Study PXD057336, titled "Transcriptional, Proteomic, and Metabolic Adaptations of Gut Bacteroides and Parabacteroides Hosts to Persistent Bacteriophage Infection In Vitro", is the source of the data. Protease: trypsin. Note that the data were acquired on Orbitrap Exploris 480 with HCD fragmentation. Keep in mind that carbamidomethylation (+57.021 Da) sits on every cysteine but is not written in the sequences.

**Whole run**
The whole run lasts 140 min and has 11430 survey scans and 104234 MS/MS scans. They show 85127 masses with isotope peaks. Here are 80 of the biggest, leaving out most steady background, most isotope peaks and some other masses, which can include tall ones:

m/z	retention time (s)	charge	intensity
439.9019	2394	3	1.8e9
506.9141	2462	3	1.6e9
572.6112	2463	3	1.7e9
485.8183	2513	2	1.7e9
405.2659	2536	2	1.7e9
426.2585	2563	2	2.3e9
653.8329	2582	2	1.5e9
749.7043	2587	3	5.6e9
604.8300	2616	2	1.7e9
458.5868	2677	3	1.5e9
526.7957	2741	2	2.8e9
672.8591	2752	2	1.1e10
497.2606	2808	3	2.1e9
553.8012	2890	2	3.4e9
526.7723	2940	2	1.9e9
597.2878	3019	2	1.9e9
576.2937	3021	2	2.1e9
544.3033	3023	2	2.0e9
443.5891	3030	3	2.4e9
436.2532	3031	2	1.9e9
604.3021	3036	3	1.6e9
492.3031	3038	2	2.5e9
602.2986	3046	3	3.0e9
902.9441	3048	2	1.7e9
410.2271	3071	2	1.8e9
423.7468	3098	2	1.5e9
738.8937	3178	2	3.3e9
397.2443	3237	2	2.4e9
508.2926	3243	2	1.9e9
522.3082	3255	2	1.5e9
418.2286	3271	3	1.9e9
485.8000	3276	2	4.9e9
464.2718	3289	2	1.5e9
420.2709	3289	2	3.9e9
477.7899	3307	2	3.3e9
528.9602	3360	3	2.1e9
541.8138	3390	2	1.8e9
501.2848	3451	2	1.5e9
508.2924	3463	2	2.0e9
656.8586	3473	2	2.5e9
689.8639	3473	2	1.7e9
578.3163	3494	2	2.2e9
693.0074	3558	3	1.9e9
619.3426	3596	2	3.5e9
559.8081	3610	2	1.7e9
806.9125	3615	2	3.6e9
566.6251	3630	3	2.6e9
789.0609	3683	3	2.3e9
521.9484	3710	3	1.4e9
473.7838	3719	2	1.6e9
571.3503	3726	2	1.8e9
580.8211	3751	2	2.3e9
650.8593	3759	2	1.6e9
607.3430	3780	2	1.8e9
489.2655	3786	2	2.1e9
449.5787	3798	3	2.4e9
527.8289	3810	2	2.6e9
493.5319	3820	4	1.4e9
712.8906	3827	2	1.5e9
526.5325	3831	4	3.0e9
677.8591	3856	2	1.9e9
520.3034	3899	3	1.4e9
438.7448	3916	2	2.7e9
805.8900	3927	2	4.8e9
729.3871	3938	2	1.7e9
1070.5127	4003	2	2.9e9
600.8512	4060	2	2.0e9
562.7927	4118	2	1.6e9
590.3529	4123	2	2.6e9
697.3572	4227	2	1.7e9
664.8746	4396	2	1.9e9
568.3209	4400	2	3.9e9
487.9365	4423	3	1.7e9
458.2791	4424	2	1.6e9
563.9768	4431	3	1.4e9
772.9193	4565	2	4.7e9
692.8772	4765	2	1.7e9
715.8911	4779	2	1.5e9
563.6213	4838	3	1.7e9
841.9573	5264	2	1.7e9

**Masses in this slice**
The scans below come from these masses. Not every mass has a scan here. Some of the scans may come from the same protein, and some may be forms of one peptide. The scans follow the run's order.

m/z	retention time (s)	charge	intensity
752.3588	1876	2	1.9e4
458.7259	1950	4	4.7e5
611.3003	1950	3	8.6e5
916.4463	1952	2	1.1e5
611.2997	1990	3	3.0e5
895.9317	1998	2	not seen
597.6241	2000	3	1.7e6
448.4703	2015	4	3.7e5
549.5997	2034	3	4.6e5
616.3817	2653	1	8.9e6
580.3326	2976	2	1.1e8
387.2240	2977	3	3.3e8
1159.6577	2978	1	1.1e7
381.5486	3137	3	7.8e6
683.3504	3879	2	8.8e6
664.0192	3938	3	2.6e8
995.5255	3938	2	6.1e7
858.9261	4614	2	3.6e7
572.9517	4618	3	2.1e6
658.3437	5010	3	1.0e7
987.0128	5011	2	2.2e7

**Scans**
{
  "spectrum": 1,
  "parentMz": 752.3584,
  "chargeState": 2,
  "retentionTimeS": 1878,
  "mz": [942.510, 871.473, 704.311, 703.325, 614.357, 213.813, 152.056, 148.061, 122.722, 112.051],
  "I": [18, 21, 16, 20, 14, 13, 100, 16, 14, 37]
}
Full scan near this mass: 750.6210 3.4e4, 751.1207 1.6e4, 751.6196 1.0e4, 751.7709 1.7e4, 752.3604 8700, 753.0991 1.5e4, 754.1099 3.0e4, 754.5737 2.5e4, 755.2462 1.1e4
Fragment ions: y6 (614.357), y9 +GEA (871.473), y10 +A (942.510)
Suggested sequence: VDM(+15.99)EAAGEAPANKGK (prob. 60%)
From: a variant or close relative of Small ribosomal subunit protein uS2 (rpsB, Q8A0Z4, Bacteroides thetaiotaomicron), if the peptide is right

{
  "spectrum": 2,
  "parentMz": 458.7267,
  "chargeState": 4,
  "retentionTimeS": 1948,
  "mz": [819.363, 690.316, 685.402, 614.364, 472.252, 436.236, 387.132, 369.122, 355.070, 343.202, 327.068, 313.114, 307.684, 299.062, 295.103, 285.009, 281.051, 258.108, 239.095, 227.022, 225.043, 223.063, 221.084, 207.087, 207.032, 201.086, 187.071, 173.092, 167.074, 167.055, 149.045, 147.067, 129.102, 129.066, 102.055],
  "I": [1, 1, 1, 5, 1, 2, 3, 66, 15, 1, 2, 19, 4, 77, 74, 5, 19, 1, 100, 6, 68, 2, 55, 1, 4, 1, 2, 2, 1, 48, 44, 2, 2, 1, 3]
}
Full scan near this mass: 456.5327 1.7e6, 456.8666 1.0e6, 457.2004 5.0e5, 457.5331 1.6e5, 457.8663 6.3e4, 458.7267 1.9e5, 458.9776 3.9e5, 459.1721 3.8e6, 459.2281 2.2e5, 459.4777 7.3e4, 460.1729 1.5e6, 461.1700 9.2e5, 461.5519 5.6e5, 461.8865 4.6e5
Fragment ions: y6 (614.364), y6++ (307.684), y7 +A (685.402), y7++ (343.202), y9++ +GE (436.236), b2 +AE (201.086), b6 (690.316), b7 +E (819.363), y1-H2O (129.102), a2 (173.092), E immonium (102.055)
Suggested sequence: AEKVDM(+15.99)EAAGEAPANKGK (prob. 90%)
From: a variant or close relative of Small ribosomal subunit protein uS2 (rpsB, Q8A0Z4, Bacteroides thetaiotaomicron)

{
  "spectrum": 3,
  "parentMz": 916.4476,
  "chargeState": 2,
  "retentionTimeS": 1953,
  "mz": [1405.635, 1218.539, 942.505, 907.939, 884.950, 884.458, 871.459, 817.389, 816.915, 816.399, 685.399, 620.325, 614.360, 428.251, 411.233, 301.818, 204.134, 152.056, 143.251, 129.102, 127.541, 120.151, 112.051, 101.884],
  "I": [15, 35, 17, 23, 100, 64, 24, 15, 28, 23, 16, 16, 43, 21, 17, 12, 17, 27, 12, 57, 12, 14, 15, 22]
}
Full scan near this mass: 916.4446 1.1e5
Fragment ions: y2 +GK (204.134), y6 (614.360), y7 +A (685.399), y9 +GE (871.459), y10 +A (942.505), y16++ (816.399), b4 (428.251), b12 (1218.539), y1-H2O (129.102), parent-NH3++ (907.939), internal PANK (411.233)
Suggested sequence: AEKVDM(+15.99)EAAGEAPANKGK (prob. 90%)
From: a variant or close relative of Small ribosomal subunit protein uS2 (rpsB, Q8A0Z4, Bacteroides thetaiotaomicron)

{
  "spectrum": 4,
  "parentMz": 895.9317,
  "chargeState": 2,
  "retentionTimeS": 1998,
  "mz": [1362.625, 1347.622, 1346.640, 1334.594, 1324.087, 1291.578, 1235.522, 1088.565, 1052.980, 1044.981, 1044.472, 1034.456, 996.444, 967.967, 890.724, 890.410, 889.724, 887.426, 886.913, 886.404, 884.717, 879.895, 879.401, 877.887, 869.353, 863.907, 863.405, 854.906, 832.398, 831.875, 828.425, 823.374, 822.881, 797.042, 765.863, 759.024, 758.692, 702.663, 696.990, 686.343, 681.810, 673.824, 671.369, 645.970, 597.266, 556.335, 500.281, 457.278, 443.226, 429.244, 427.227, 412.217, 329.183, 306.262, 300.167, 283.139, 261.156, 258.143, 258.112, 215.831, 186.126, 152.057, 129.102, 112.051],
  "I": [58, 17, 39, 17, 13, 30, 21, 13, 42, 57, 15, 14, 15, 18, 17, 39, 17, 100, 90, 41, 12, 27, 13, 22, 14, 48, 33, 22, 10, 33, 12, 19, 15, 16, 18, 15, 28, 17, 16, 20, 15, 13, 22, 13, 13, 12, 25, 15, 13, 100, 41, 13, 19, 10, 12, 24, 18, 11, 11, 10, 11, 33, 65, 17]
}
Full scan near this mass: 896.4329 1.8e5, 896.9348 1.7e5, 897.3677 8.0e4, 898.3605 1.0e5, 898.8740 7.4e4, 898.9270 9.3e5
Fragment ions: y2 +NK (261.156), y4 +PA (429.244), y5 +A (500.281), y7 +GE (686.343), y9 +AA (828.425), y12 +DM(+31.99)E (1235.522), y13 +V (1334.594), y16++ +AEK (831.875), b3 +KAE (329.183), b4 +K (457.278), b5 +V (556.335), b6 +D (671.369), b12 (1291.578), b13 +A (1362.625), b13++ (681.810), b15++ +PA (765.863), b16++ +N (822.881), y1-H2O (129.102), y4-NH3 (412.217), y16-NH3++ (823.374), parent-H2O++ (886.913), parent-NH3++ (887.426), internal EK (258.143), internal PAN (283.139)
Suggested sequence: KAEKVDM(+31.99)EAAGEAPANK (prob. 90%)
From: a variant or close relative of Small ribosomal subunit protein uS2 (rpsB, Q8A0Z4, Bacteroides thetaiotaomicron)

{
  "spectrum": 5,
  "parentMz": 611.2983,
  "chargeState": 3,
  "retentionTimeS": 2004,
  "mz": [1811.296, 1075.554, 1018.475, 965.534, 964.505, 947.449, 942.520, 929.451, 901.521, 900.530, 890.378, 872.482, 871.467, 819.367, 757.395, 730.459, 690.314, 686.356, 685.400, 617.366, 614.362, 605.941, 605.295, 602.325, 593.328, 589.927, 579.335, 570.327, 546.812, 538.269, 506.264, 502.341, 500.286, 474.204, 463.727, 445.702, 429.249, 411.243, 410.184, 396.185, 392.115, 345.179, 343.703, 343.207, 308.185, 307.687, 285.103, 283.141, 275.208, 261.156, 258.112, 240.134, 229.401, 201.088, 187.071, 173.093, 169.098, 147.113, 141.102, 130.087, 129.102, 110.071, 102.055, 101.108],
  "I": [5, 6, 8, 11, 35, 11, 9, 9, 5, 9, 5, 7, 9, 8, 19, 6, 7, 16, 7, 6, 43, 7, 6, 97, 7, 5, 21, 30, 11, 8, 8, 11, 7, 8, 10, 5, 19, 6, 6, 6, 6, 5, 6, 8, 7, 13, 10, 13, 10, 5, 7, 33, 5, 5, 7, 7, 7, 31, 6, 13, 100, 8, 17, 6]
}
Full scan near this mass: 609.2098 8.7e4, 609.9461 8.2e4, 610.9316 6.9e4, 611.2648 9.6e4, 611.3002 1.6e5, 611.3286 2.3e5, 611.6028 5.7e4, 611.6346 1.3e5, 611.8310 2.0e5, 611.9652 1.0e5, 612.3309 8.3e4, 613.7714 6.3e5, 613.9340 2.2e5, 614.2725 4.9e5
Same neutral mass as scan 2, in a different charge state. The peaks in common include that scan's b2, b6, b7, y6, y6++, y7 and y7++.
Fragment ions: y1 +K (147.113), y6 (614.362), y6++ (307.687), y7 +A (685.400), y7++ (343.207), y9 +GE (871.467), b2 +AE (201.088), b6 (690.314), b7 +E (819.367), b7++ (410.184), b8 +A (890.378), b8++ (445.702), y1-H2O (129.102), y1-NH3 (130.087), y4-NH3 (429.249), y5-NH3 (500.286), a2 (173.093), parent-H2O+++ (605.295), internal APA (240.134), internal PAN (283.141), internal DM(+15.99)E (392.115), K immonium (101.108), E immonium (102.055)
Suggested sequence: AEKVDM(+15.99)EAAGEAPANKGK (prob. 90%)
From: a variant or close relative of Small ribosomal subunit protein uS2 (rpsB, Q8A0Z4, Bacteroides thetaiotaomicron)

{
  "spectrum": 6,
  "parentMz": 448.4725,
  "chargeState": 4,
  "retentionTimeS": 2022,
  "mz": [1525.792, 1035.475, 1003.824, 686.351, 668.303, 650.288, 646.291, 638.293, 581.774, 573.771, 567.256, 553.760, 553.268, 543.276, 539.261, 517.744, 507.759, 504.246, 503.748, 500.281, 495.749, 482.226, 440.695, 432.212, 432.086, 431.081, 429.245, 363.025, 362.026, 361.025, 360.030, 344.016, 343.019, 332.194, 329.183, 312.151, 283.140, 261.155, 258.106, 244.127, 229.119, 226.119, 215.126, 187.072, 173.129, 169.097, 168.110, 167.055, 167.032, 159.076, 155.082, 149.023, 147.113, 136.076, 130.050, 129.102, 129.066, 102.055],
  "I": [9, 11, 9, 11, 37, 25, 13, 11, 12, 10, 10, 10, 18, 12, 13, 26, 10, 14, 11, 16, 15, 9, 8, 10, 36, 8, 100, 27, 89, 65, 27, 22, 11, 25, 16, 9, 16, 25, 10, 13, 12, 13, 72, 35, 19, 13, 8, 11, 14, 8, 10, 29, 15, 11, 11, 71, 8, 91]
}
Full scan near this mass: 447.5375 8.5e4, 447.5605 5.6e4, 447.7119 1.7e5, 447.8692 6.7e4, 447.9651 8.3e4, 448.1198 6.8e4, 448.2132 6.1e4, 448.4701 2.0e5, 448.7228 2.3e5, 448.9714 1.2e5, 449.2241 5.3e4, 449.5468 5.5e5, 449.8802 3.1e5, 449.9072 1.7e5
Same neutral mass as scan 4, in a different charge state and at about the same time. Shared peaks include that scan's b3, y2, y4, y5 and y7.
Fragment ions: y1 +K (147.113), y2 +N (261.155), y3 +A (332.194), y4 +P (429.245), y4++ (215.126), y5 +A (500.281), y7 +GE (686.351), b3 +KAE (329.183), b8++ (482.226), b9++ +A (517.744), b10++ +A (553.268), b11++ +G (581.774), b12++ +E (646.291), y1-H2O (129.102), y2-NH3 (244.127), b3-NH3 (312.151), internal AGE (258.106), internal PAN (283.140), E immonium (102.055)
Suggested sequence: KAEKVDM(+31.99)EAAGEAPANK (prob. 85%)
From: a variant or close relative of Small ribosomal subunit protein uS2 (rpsB, Q8A0Z4, Bacteroides thetaiotaomicron)

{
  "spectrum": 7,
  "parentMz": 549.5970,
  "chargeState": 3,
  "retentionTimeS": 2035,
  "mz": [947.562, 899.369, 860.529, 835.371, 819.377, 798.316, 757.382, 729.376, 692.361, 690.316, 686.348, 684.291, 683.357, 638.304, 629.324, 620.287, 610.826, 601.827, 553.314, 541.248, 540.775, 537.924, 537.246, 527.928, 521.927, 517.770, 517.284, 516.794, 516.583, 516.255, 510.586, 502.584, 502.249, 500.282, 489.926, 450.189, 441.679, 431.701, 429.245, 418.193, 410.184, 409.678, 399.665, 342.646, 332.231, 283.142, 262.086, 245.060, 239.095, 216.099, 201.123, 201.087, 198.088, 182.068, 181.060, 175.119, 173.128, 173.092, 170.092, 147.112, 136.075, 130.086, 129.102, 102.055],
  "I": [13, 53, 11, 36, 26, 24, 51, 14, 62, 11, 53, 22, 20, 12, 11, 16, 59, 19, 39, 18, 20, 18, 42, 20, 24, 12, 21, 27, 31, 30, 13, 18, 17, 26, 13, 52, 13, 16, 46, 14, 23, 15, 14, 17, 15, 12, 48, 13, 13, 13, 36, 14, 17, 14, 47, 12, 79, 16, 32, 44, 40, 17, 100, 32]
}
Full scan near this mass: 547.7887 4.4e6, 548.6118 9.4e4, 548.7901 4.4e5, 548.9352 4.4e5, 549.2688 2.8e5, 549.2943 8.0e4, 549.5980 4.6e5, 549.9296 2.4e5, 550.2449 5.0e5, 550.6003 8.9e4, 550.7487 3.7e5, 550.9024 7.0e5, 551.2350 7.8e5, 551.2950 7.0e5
Relative to scan 5, the neutral mass is about 185.10 Da lighter. Recurring here: that scan's b2, b6, b7++ and y1. Moved by the same mass: that scan's y9 to 686.348 (y7 here).
Fragment ions: y1 +K (147.112), y4 +PAN (429.245), y5 +A (500.282), y6 +E (629.324), y7 +G (686.348), y8 +A (757.382), b2 +AE (201.087), b6 (690.316), b7++ +E (410.184), y1-H2O (129.102), y1-NH3 (130.086), a2 (173.092), E immonium (102.055)
Suggested sequence: AEKVDM(+15.99)EAAGEAPANK (prob. 99%)
From: a variant or close relative of Small ribosomal subunit protein uS2 (rpsB, Q8A0Z4, Bacteroides thetaiotaomicron)

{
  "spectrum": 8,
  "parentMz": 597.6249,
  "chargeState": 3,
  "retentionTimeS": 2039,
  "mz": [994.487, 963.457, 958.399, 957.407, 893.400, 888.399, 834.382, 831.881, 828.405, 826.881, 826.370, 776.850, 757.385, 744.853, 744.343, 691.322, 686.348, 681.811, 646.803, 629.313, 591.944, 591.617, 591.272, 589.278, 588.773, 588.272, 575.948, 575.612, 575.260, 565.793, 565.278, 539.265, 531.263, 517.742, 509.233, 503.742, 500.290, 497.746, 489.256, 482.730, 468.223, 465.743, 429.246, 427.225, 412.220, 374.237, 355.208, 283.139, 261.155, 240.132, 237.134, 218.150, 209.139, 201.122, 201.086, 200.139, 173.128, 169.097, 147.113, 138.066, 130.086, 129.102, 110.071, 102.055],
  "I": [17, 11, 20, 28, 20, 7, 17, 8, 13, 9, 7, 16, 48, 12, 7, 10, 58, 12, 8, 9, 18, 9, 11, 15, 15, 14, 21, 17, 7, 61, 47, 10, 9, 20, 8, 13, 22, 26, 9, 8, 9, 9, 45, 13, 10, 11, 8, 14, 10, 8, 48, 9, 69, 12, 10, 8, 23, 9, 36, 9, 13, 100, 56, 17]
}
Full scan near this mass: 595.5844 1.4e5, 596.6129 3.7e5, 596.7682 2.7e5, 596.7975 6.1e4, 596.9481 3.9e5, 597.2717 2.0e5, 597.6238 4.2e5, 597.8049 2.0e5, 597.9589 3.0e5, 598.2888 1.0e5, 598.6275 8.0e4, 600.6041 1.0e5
Same neutral mass as scan 4, at another charge. The peaks in common include scan 4's b13++, y2, y4, y5, y7 and y16++.
Fragment ions: y1 +K (147.113), y2 +N (261.155), y4 +PA (429.246), y5 +A (500.290), y6 +E (629.313), y7 +G (686.348), y8 +A (757.385), y9 +A (828.405), y16++ (831.881), b2 +KA (200.139), b8 (963.457), b9++ +A (517.742), b13++ (681.811), y1-H2O (129.102), y1-NH3 (130.086), y4-NH3 (412.220), b9-NH3++ (509.233), parent-H2O+++ (591.617), parent-NH3+++ (591.944), internal APA (240.132), internal PAN (283.139), E immonium (102.055)
Suggested sequence: KAEKVDM(+31.99)EAAGEAPANK (prob. 85%)
From: a variant or close relative of Small ribosomal subunit protein uS2 (rpsB, Q8A0Z4, Bacteroides thetaiotaomicron)

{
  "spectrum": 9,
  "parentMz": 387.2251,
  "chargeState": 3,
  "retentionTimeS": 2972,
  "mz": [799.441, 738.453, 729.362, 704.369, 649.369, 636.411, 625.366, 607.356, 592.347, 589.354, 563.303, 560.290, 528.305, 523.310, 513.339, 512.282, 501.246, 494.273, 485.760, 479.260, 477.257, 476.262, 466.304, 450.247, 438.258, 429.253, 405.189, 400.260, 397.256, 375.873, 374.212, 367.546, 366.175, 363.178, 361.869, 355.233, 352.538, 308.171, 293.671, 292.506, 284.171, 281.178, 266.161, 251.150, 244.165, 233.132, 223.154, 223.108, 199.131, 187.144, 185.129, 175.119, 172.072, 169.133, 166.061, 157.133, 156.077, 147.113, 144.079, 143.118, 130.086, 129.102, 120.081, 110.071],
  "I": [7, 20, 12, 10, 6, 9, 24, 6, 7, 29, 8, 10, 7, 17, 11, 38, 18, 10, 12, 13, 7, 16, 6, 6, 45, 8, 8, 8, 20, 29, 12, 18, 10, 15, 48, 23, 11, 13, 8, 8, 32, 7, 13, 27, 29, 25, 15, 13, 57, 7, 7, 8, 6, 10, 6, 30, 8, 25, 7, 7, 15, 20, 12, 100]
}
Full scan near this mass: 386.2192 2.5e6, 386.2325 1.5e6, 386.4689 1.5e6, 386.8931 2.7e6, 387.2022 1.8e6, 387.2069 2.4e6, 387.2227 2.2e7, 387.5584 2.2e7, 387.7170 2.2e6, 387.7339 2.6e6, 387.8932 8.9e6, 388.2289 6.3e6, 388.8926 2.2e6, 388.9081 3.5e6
Fragment ions: y1 +K (147.113), y2 +H (284.171), y3 +L (397.256), y3++ (199.131), y4 +D (512.282), y5 +I (625.366), y6 +I (738.453), y7++ +H (438.258), y7+++ (292.506), y9++ +GI (523.310), b2 +NG (172.072), y1-H2O (129.102), y1-NH3 (130.086), y2-H2O (266.161), y4-H2O (494.273), y5-H2O (607.356), y7-H2O++ (429.253), b4-NH3 (405.189), a2 (144.079), internal IH-CO (223.154), internal IH (251.150), internal GIH (308.171), internal DLH (366.175), internal HIID (479.260), H immonium (110.071)
Suggested sequence: NGIHIIDLHK (prob. 99%)
From: Small ribosomal subunit protein uS2 (rpsB, Q8A0Z4, Bacteroides thetaiotaomicron)

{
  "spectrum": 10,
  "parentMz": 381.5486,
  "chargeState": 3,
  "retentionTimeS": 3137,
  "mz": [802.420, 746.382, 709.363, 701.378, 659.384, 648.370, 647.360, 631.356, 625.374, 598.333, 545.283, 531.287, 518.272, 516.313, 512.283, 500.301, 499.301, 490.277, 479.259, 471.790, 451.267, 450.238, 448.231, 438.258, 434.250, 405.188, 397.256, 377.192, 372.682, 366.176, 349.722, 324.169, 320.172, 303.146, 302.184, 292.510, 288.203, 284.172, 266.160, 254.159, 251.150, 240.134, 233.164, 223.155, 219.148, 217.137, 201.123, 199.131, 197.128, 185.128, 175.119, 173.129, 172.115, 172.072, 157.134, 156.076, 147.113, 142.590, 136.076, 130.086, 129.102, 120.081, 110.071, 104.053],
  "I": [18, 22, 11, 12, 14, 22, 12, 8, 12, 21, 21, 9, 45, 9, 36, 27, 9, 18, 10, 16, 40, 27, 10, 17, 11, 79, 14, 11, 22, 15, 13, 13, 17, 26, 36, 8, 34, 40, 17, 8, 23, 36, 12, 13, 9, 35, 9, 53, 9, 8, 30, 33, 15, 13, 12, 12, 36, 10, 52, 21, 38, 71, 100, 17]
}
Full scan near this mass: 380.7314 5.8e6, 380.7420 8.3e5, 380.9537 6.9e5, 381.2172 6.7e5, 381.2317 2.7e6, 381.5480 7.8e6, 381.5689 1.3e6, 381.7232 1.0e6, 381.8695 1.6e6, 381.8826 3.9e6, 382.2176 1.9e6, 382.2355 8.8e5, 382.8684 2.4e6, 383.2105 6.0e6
Relative to scan 9, the neutral mass is about 17.03 Da lighter. Shared peaks include that scan's y1, y2, y3, y3++, y4, y7++ and y7+++.
Fragment ions: y1 +K (147.113), y2 +H (284.172), y2++ (142.590), y3 +L (397.256), y3++ (199.131), y4 +D (512.283), y7++ +HII (438.258), y7+++ (292.510), b4 (405.188), b5 +I (518.272), b6 +I (631.356), b7 +D (746.382), y1-H2O (129.102), y1-NH3 (130.086), y2-H2O (266.160), a3 (240.134), a4 (377.192), a5 (490.277), internal DLH (366.176), internal HIID (479.259), H immonium (110.071)
Suggested sequence: N(-17.03)GIHIIDLHK (prob. 65%)
From: Small ribosomal subunit protein uS2 (rpsB, Q8A0Z4, Bacteroides thetaiotaomicron), if the peptide is right

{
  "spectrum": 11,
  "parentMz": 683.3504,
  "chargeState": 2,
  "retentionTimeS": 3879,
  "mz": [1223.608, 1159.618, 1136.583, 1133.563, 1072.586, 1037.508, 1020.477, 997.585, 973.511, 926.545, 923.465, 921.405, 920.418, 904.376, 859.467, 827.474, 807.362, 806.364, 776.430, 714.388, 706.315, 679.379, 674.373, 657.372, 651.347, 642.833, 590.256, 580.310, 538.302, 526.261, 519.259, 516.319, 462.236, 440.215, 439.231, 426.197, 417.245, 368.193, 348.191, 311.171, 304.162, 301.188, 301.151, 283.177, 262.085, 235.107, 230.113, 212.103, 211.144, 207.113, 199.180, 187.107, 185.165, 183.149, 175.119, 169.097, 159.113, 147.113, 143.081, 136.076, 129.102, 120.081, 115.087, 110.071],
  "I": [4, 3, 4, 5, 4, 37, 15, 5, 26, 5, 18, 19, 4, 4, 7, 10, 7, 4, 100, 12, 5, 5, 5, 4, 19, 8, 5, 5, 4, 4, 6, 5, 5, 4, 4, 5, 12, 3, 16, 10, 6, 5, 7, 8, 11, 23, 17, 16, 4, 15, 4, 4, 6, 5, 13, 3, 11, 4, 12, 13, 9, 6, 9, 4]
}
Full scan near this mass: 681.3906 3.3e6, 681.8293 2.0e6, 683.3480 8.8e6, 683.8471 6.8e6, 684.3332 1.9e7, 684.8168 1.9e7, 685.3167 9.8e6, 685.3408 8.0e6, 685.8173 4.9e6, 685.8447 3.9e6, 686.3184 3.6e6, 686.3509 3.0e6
Fragment ions: y1 +R (175.119), y2 +E (304.162), y3 +I (417.245), y4 +V (516.319), y5 +Y (679.379), y6 +P (776.430), y7 +M(+15.99) (923.465), y7++ (462.236), y8 +N (1037.508), y8++ (519.259), y9 +V (1136.583), y10 +S (1223.608), b2 +AA (143.081), b3 +S (230.113), b6 +VNM(+15.99) (590.256), y7-CH4SO (859.467), y8-CH4SO (973.511), y8-NH3 (1020.477), y10-CH4SO (1159.618), b3-H2O (212.103), b4-H2O (311.171), b5-NH3 (426.197), b6-CH4SO (526.261), a2 (115.087), parent-CH4SO++ (651.347), internal SV-CO (159.113), internal SV-H2O (169.097), internal SV (187.107), internal NM(+15.99) (262.085), internal SVN (301.151), Y immonium (136.076)
Suggested sequence: AASVNM(+15.99)PYVIER (prob. 90%)
From: a variant or close relative of Small ribosomal subunit protein uS2 (rpsB, Q8A0Z4, Bacteroides thetaiotaomicron)

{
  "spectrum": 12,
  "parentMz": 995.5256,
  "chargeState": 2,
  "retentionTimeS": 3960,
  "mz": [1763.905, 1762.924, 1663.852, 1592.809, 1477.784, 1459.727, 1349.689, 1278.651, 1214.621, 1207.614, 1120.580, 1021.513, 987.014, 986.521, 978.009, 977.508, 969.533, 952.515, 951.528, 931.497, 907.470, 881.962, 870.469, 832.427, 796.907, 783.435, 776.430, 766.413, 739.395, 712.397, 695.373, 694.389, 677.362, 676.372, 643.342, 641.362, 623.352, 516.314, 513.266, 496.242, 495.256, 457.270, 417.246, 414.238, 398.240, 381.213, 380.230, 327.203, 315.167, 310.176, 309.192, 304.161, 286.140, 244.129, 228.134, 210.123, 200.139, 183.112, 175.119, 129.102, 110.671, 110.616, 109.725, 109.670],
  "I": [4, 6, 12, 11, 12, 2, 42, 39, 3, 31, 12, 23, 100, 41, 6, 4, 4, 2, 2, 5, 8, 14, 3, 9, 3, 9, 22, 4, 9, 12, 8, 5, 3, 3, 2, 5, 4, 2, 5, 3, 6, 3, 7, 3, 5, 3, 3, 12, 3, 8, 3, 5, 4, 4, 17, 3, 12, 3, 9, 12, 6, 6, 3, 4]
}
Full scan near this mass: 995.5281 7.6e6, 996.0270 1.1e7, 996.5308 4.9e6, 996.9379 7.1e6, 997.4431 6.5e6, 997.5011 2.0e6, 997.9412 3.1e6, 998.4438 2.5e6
Relative to scan 11, the neutral mass is about 624.35 Da heavier. Shared peaks include scan 11's y1, y2, y3, y4 and y6. Moved by the same mass: that scan's b6 to 1214.621 (b12 here).
Fragment ions: y1 +R (175.119), y2 +E (304.161), y3 +I (417.246), y4 +V (516.314), y6 +PY (776.430), y7 +M (907.470), y8 +N (1021.513), y9 +V (1120.580), y10 +S (1207.614), y11 +A (1278.651), y12 +A (1349.689), y13 +K (1477.784), y13++ (739.395), y14 +D (1592.809), y14++ (796.907), y15 +A (1663.852), y15++ (832.427), y16 +V (1762.924), y16++ (881.962), y17++ +V (931.497), b2 +QV (228.134), b3 +V (327.203), b4 +A (398.240), b5 +D (513.266), b6 +K (641.362), b7 +A (712.397), b8 +A (783.435), b9 +S (870.469), b10 +V (969.533), b12 +NM (1214.621), b2-H2O (210.123), b3-H2O (309.192), b3-NH3 (310.176), b4-H2O (380.230), b4-NH3 (381.213), b5-H2O (495.256), b5-NH3 (496.242), b6-H2O (623.352), b7-H2O (694.389), b7-NH3 (695.373), b8-NH3 (766.413), b10-H2O (951.528), b10-NH3 (952.515), a2 (200.139), parent-H2O++ (986.521), parent-NH3++ (987.014), internal DK (244.129), internal VAD (286.140), internal ADK (315.167)
Suggested sequence: QVVADKAASVNMPYVIER (prob. 99%)
From: a variant or close relative of Small ribosomal subunit protein uS2 (rpsB, Q8A0Z4, Bacteroides thetaiotaomicron)

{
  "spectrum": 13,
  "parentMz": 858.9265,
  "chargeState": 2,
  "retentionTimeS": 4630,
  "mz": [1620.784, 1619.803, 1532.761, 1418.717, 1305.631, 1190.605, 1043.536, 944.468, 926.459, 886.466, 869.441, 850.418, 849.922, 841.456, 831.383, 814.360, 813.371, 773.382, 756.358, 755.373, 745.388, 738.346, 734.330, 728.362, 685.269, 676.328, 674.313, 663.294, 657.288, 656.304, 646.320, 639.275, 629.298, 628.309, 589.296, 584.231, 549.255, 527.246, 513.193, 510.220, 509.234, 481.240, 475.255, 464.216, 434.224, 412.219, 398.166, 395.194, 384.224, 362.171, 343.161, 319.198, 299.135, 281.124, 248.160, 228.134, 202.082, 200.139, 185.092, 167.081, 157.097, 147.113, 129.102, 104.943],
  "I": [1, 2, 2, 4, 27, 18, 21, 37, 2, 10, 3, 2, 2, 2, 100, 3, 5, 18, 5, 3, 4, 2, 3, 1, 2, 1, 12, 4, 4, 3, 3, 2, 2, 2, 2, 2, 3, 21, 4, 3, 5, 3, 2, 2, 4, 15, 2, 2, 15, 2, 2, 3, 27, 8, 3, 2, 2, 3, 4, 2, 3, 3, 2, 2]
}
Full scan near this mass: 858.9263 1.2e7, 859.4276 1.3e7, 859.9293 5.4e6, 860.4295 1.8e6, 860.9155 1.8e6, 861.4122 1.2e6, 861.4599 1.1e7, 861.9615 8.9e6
Fragment ions: y1 +K (147.113), y2 +T (248.160), y3 +A (319.198), y4 +D (434.224), y5 +D (549.255), y6 +N (663.294), y7 +A (734.330), y8 +P (831.383), y9 +I (944.468), y10 +V (1043.536), y11 +F (1190.605), y12 +D (1305.631), y13 +I (1418.717), y14 +N (1532.761), y15 +S (1619.803), b2 +PS (185.092), b3 +N (299.135), b4 +I (412.219), b5 +D (527.246), b6 +F (674.313), b7 +V (773.382), b8 +I (886.466), y1-H2O (129.102), y8-H2O (813.371), y8-NH3 (814.360), y9-H2O (926.459), b2-H2O (167.081), b3-H2O (281.124), b4-NH3 (395.194), b5-H2O (509.234), b5-NH3 (510.220), b6-H2O (656.304), b6-NH3 (657.288), b7-H2O (755.373), b7-NH3 (756.358), b8-NH3 (869.441), a2 (157.097), a4 (384.224), a6 (646.320), a7 (745.388), parent-H2O++ (849.922), parent-NH3++ (850.418), internal NI-CO (200.139), internal SN (202.082), internal NI (228.134), internal NID (343.161), internal DFV (362.171), internal PAND (398.166), internal IDFV (475.255), internal PANDD (513.193), internal PANDDA (584.231)
Suggested sequence: PSNIDFVIPANDDATK (prob. 99%)
From: a variant or close relative of Small ribosomal subunit protein uS2 (rpsB, Q8A0Z4, Bacteroides thetaiotaomicron)

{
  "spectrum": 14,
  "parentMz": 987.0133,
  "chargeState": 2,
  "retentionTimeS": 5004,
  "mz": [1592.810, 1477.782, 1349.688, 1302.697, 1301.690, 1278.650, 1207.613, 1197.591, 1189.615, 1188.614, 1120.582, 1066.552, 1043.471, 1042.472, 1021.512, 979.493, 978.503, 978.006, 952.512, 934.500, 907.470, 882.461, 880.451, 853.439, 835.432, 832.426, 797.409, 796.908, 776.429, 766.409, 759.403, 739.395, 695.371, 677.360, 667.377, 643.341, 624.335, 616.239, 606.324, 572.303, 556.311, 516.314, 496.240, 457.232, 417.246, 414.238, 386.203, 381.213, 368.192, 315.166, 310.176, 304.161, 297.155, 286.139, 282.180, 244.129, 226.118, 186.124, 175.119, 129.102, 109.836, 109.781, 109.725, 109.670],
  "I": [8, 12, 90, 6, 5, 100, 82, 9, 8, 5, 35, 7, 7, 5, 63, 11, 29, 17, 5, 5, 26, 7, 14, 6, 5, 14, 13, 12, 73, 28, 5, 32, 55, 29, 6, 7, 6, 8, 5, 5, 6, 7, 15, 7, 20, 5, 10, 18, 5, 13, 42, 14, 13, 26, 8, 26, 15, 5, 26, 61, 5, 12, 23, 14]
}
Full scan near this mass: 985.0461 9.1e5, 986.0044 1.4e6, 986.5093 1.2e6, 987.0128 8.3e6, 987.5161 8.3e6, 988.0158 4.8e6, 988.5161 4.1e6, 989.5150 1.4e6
Relative to scan 12, this peptide measures about 17.02 Da lighter. Shared peaks include scan 12's y10, y11, y12, y13, y13++, y14, y14++ and y15++. Shifted by that mass: scan 12's b3 to 310.176, b4 to 381.213, b5 to 496.240, b6 to 624.335, b7 to 695.371.
Fragment ions: y1 +R (175.119), y2 +E (304.161), y3 +I (417.246), y4 +V (516.314), y6 +PY (776.429), y7 +M (907.470), y8 +N (1021.512), y9 +V (1120.582), y10 +S (1207.613), y11 +A (1278.650), y12 +A (1349.688), y13 +K (1477.782), y13++ (739.395), y14 +D (1592.810), y14++ (796.908), y15++ +A (832.426), b3 +(-17.03)-QVV (310.176), b4 +A (381.213), b5 +D (496.240), b6 +K (624.335), b7 +A (695.371), b8 +A (766.409), b9 +S (853.439), b10 +V (952.512), b11 +N (1066.552), b12 +M (1197.591), b16++ (835.432), y6-NH3 (759.403), b6-H2O (606.324), b7-H2O (677.360), b10-H2O (934.500), a3 (282.180), a7 (667.377), parent-H2O++ (978.006), parent-NH3++ (978.503), internal DK (244.129), internal VAD (286.139), internal ADK (315.166), internal ADKA (386.203), y14++ iso1 (797.409)
Suggested sequence: (-17.03)-QVVADKAASVNMPYVIER (prob. 99%)
From: a variant or close relative of Small ribosomal subunit protein uS2 (rpsB, Q8A0Z4, Bacteroides thetaiotaomicron)

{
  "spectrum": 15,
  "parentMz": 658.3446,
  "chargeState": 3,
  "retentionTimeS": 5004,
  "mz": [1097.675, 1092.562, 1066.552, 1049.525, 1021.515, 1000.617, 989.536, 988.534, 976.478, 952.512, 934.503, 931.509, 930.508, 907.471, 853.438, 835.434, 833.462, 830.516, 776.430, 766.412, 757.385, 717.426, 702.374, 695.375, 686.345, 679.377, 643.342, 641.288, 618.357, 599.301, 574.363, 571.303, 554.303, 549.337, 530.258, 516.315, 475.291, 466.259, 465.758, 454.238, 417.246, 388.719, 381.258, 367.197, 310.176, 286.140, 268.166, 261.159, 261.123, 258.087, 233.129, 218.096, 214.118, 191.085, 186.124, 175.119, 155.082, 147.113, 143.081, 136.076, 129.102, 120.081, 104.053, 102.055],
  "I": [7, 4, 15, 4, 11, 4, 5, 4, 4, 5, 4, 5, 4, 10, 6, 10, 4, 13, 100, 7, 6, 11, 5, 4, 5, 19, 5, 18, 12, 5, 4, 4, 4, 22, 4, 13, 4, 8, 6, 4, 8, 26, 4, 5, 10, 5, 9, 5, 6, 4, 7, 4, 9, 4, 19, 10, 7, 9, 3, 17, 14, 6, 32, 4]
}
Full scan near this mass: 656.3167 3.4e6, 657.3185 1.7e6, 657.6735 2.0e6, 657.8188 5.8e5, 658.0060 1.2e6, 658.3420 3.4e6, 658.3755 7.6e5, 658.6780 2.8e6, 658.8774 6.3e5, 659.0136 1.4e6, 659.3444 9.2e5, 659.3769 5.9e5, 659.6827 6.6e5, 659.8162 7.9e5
Against scan 12, this peptide measures about 17.02 Da lighter. The peaks in common include that scan's y1, y3, y4, y6, y7 and y8. Moved by the same mass: that scan's b3 to 310.176, b7 to 695.375, b8 to 766.412, b9 to 853.438, b10 to 952.512.
Fragment ions: y1 +R (175.119), y3 +IE (417.246), y4 +V (516.315), y5 +Y (679.377), y6 +P (776.430), y6++ (388.719), y7 +M (907.471), y7++ (454.238), y8 +N (1021.515), b3 +Q(-17.03)VV (310.176), b7 (695.375), b8 +A (766.412), b9 +S (853.438), b10 +V (952.512), b11 +N (1066.552), b12++ +M (599.301), b16++ (835.434), b10-H2O (934.503), b11-NH3 (1049.525), internal AA (143.081), internal VN-CO (186.124), internal VN (214.118), internal PY-CO (233.129), internal PY (261.123), internal VAD (286.140), E immonium (102.055), M immonium (104.053), Y immonium (136.076)
Suggested sequence: Q(-17.03)VVADKAASVNMPYVIER (prob. 65%)
From: a variant or close relative of Small ribosomal subunit protein uS2 (rpsB, Q8A0Z4, Bacteroides thetaiotaomicron), if the peptide is right

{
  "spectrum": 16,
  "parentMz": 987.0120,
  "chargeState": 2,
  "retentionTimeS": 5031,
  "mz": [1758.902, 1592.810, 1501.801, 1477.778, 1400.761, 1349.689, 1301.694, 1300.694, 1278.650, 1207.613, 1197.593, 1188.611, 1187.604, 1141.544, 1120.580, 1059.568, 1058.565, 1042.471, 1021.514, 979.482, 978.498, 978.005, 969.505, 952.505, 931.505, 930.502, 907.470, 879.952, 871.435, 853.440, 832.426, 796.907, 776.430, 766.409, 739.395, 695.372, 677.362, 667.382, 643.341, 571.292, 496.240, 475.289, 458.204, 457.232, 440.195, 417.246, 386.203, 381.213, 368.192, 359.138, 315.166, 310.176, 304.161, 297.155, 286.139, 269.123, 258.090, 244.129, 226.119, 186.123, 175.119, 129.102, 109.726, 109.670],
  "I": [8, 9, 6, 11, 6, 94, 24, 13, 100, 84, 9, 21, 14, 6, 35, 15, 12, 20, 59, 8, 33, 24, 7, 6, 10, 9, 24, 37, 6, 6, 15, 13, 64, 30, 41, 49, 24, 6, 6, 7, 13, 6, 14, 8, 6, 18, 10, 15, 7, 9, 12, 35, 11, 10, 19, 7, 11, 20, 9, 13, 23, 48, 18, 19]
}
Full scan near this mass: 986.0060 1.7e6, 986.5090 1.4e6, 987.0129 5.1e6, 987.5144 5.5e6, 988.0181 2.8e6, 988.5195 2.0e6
The same precursor as scan 14 and at about the same time. Recurring here: scan 14's y10, y11, y12, y13, y13++, y14, y14++ and y15++.
Fragment ions: y1 +R (175.119), y2 +E (304.161), y3 +I (417.246), y6 +PYV (776.430), y7 +M (907.470), y8 +N (1021.514), y9 +V (1120.580), y10 +S (1207.613), y11 +A (1278.650), y12 +A (1349.689), y13 +K (1477.778), y13++ (739.395), y14 +D (1592.810), y14++ (796.907), y15++ +A (832.426), b3 +(-17.03)-QVV (310.176), b4 +A (381.213), b5 +D (496.240), b7 +KA (695.372), b8 +A (766.409), b9 +S (853.440), b10 +V (952.505), b12 +NM (1197.593), b7-H2O (677.362), parent-H2O++ (978.005), parent-NH3++ (978.498), internal DK (244.129), internal VAD (286.139), internal ADK (315.166), internal ADKA (386.203)
Suggested sequence: (-17.03)-QVVADKAASVNMPYVIER (prob. 99%)
From: a variant or close relative of Small ribosomal subunit protein uS2 (rpsB, Q8A0Z4, Bacteroides thetaiotaomicron)
Looks chimeric with: NVPCTVIEAGPCVVTQVK (2+, m/z 986.00): y4 (475.289), y8 (930.502), y10 (1058.565), y11 (1187.604), y12 (1300.694)

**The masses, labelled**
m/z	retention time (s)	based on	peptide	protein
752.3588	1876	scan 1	VDM(+15.99)EAAGEAPANKGK (uncertain)	a variant or close relative of rpsB, if the peptide is right
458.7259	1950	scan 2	AEKVDM(+15.99)EAAGEAPANKGK	a variant or close relative of rpsB
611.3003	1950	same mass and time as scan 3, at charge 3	AEKVDM(+15.99)EAAGEAPANKGK	a variant or close relative of rpsB
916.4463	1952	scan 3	AEKVDM(+15.99)EAAGEAPANKGK	a variant or close relative of rpsB
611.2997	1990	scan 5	AEKVDM(+15.99)EAAGEAPANKGK	a variant or close relative of rpsB
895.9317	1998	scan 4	KAEKVDM(+31.99)EAAGEAPANK	a variant or close relative of rpsB
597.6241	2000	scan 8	KAEKVDM(+31.99)EAAGEAPANK	a variant or close relative of rpsB
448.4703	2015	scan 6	KAEKVDM(+31.99)EAAGEAPANK	a variant or close relative of rpsB
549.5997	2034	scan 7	AEKVDM(+15.99)EAAGEAPANK	a variant or close relative of rpsB
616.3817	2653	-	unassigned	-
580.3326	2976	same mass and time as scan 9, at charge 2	NGIHIIDLHK	rpsB
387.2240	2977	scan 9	NGIHIIDLHK	rpsB
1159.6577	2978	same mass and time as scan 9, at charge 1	NGIHIIDLHK	rpsB
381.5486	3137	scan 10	N(-17.03)GIHIIDLHK (uncertain)	rpsB, if the peptide is right
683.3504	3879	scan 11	AASVNM(+15.99)PYVIER	a variant or close relative of rpsB
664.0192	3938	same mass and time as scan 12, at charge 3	QVVADKAASVNMPYVIER	a variant or close relative of rpsB
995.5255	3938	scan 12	QVVADKAASVNMPYVIER	a variant or close relative of rpsB
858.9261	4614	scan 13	PSNIDFVIPANDDATK	a variant or close relative of rpsB
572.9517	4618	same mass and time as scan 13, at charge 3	PSNIDFVIPANDDATK	a variant or close relative of rpsB
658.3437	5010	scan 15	Q(-17.03)VVADKAASVNMPYVIER (uncertain)	a variant or close relative of rpsB, if the peptide is right
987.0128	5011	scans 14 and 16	(-17.03)-QVVADKAASVNMPYVIER	a variant or close relative of rpsB

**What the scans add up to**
- Scans 2, 3, 4, 5, 6, 7, 8, 9, 11, 12, 13, 14 and 16: 7 peptides of Small ribosomal subunit protein uS2 (rpsB, Q8A0Z4, Bacteroides thetaiotaomicron) or of its close relatives. Scans 1, 10 and 15 may belong here too.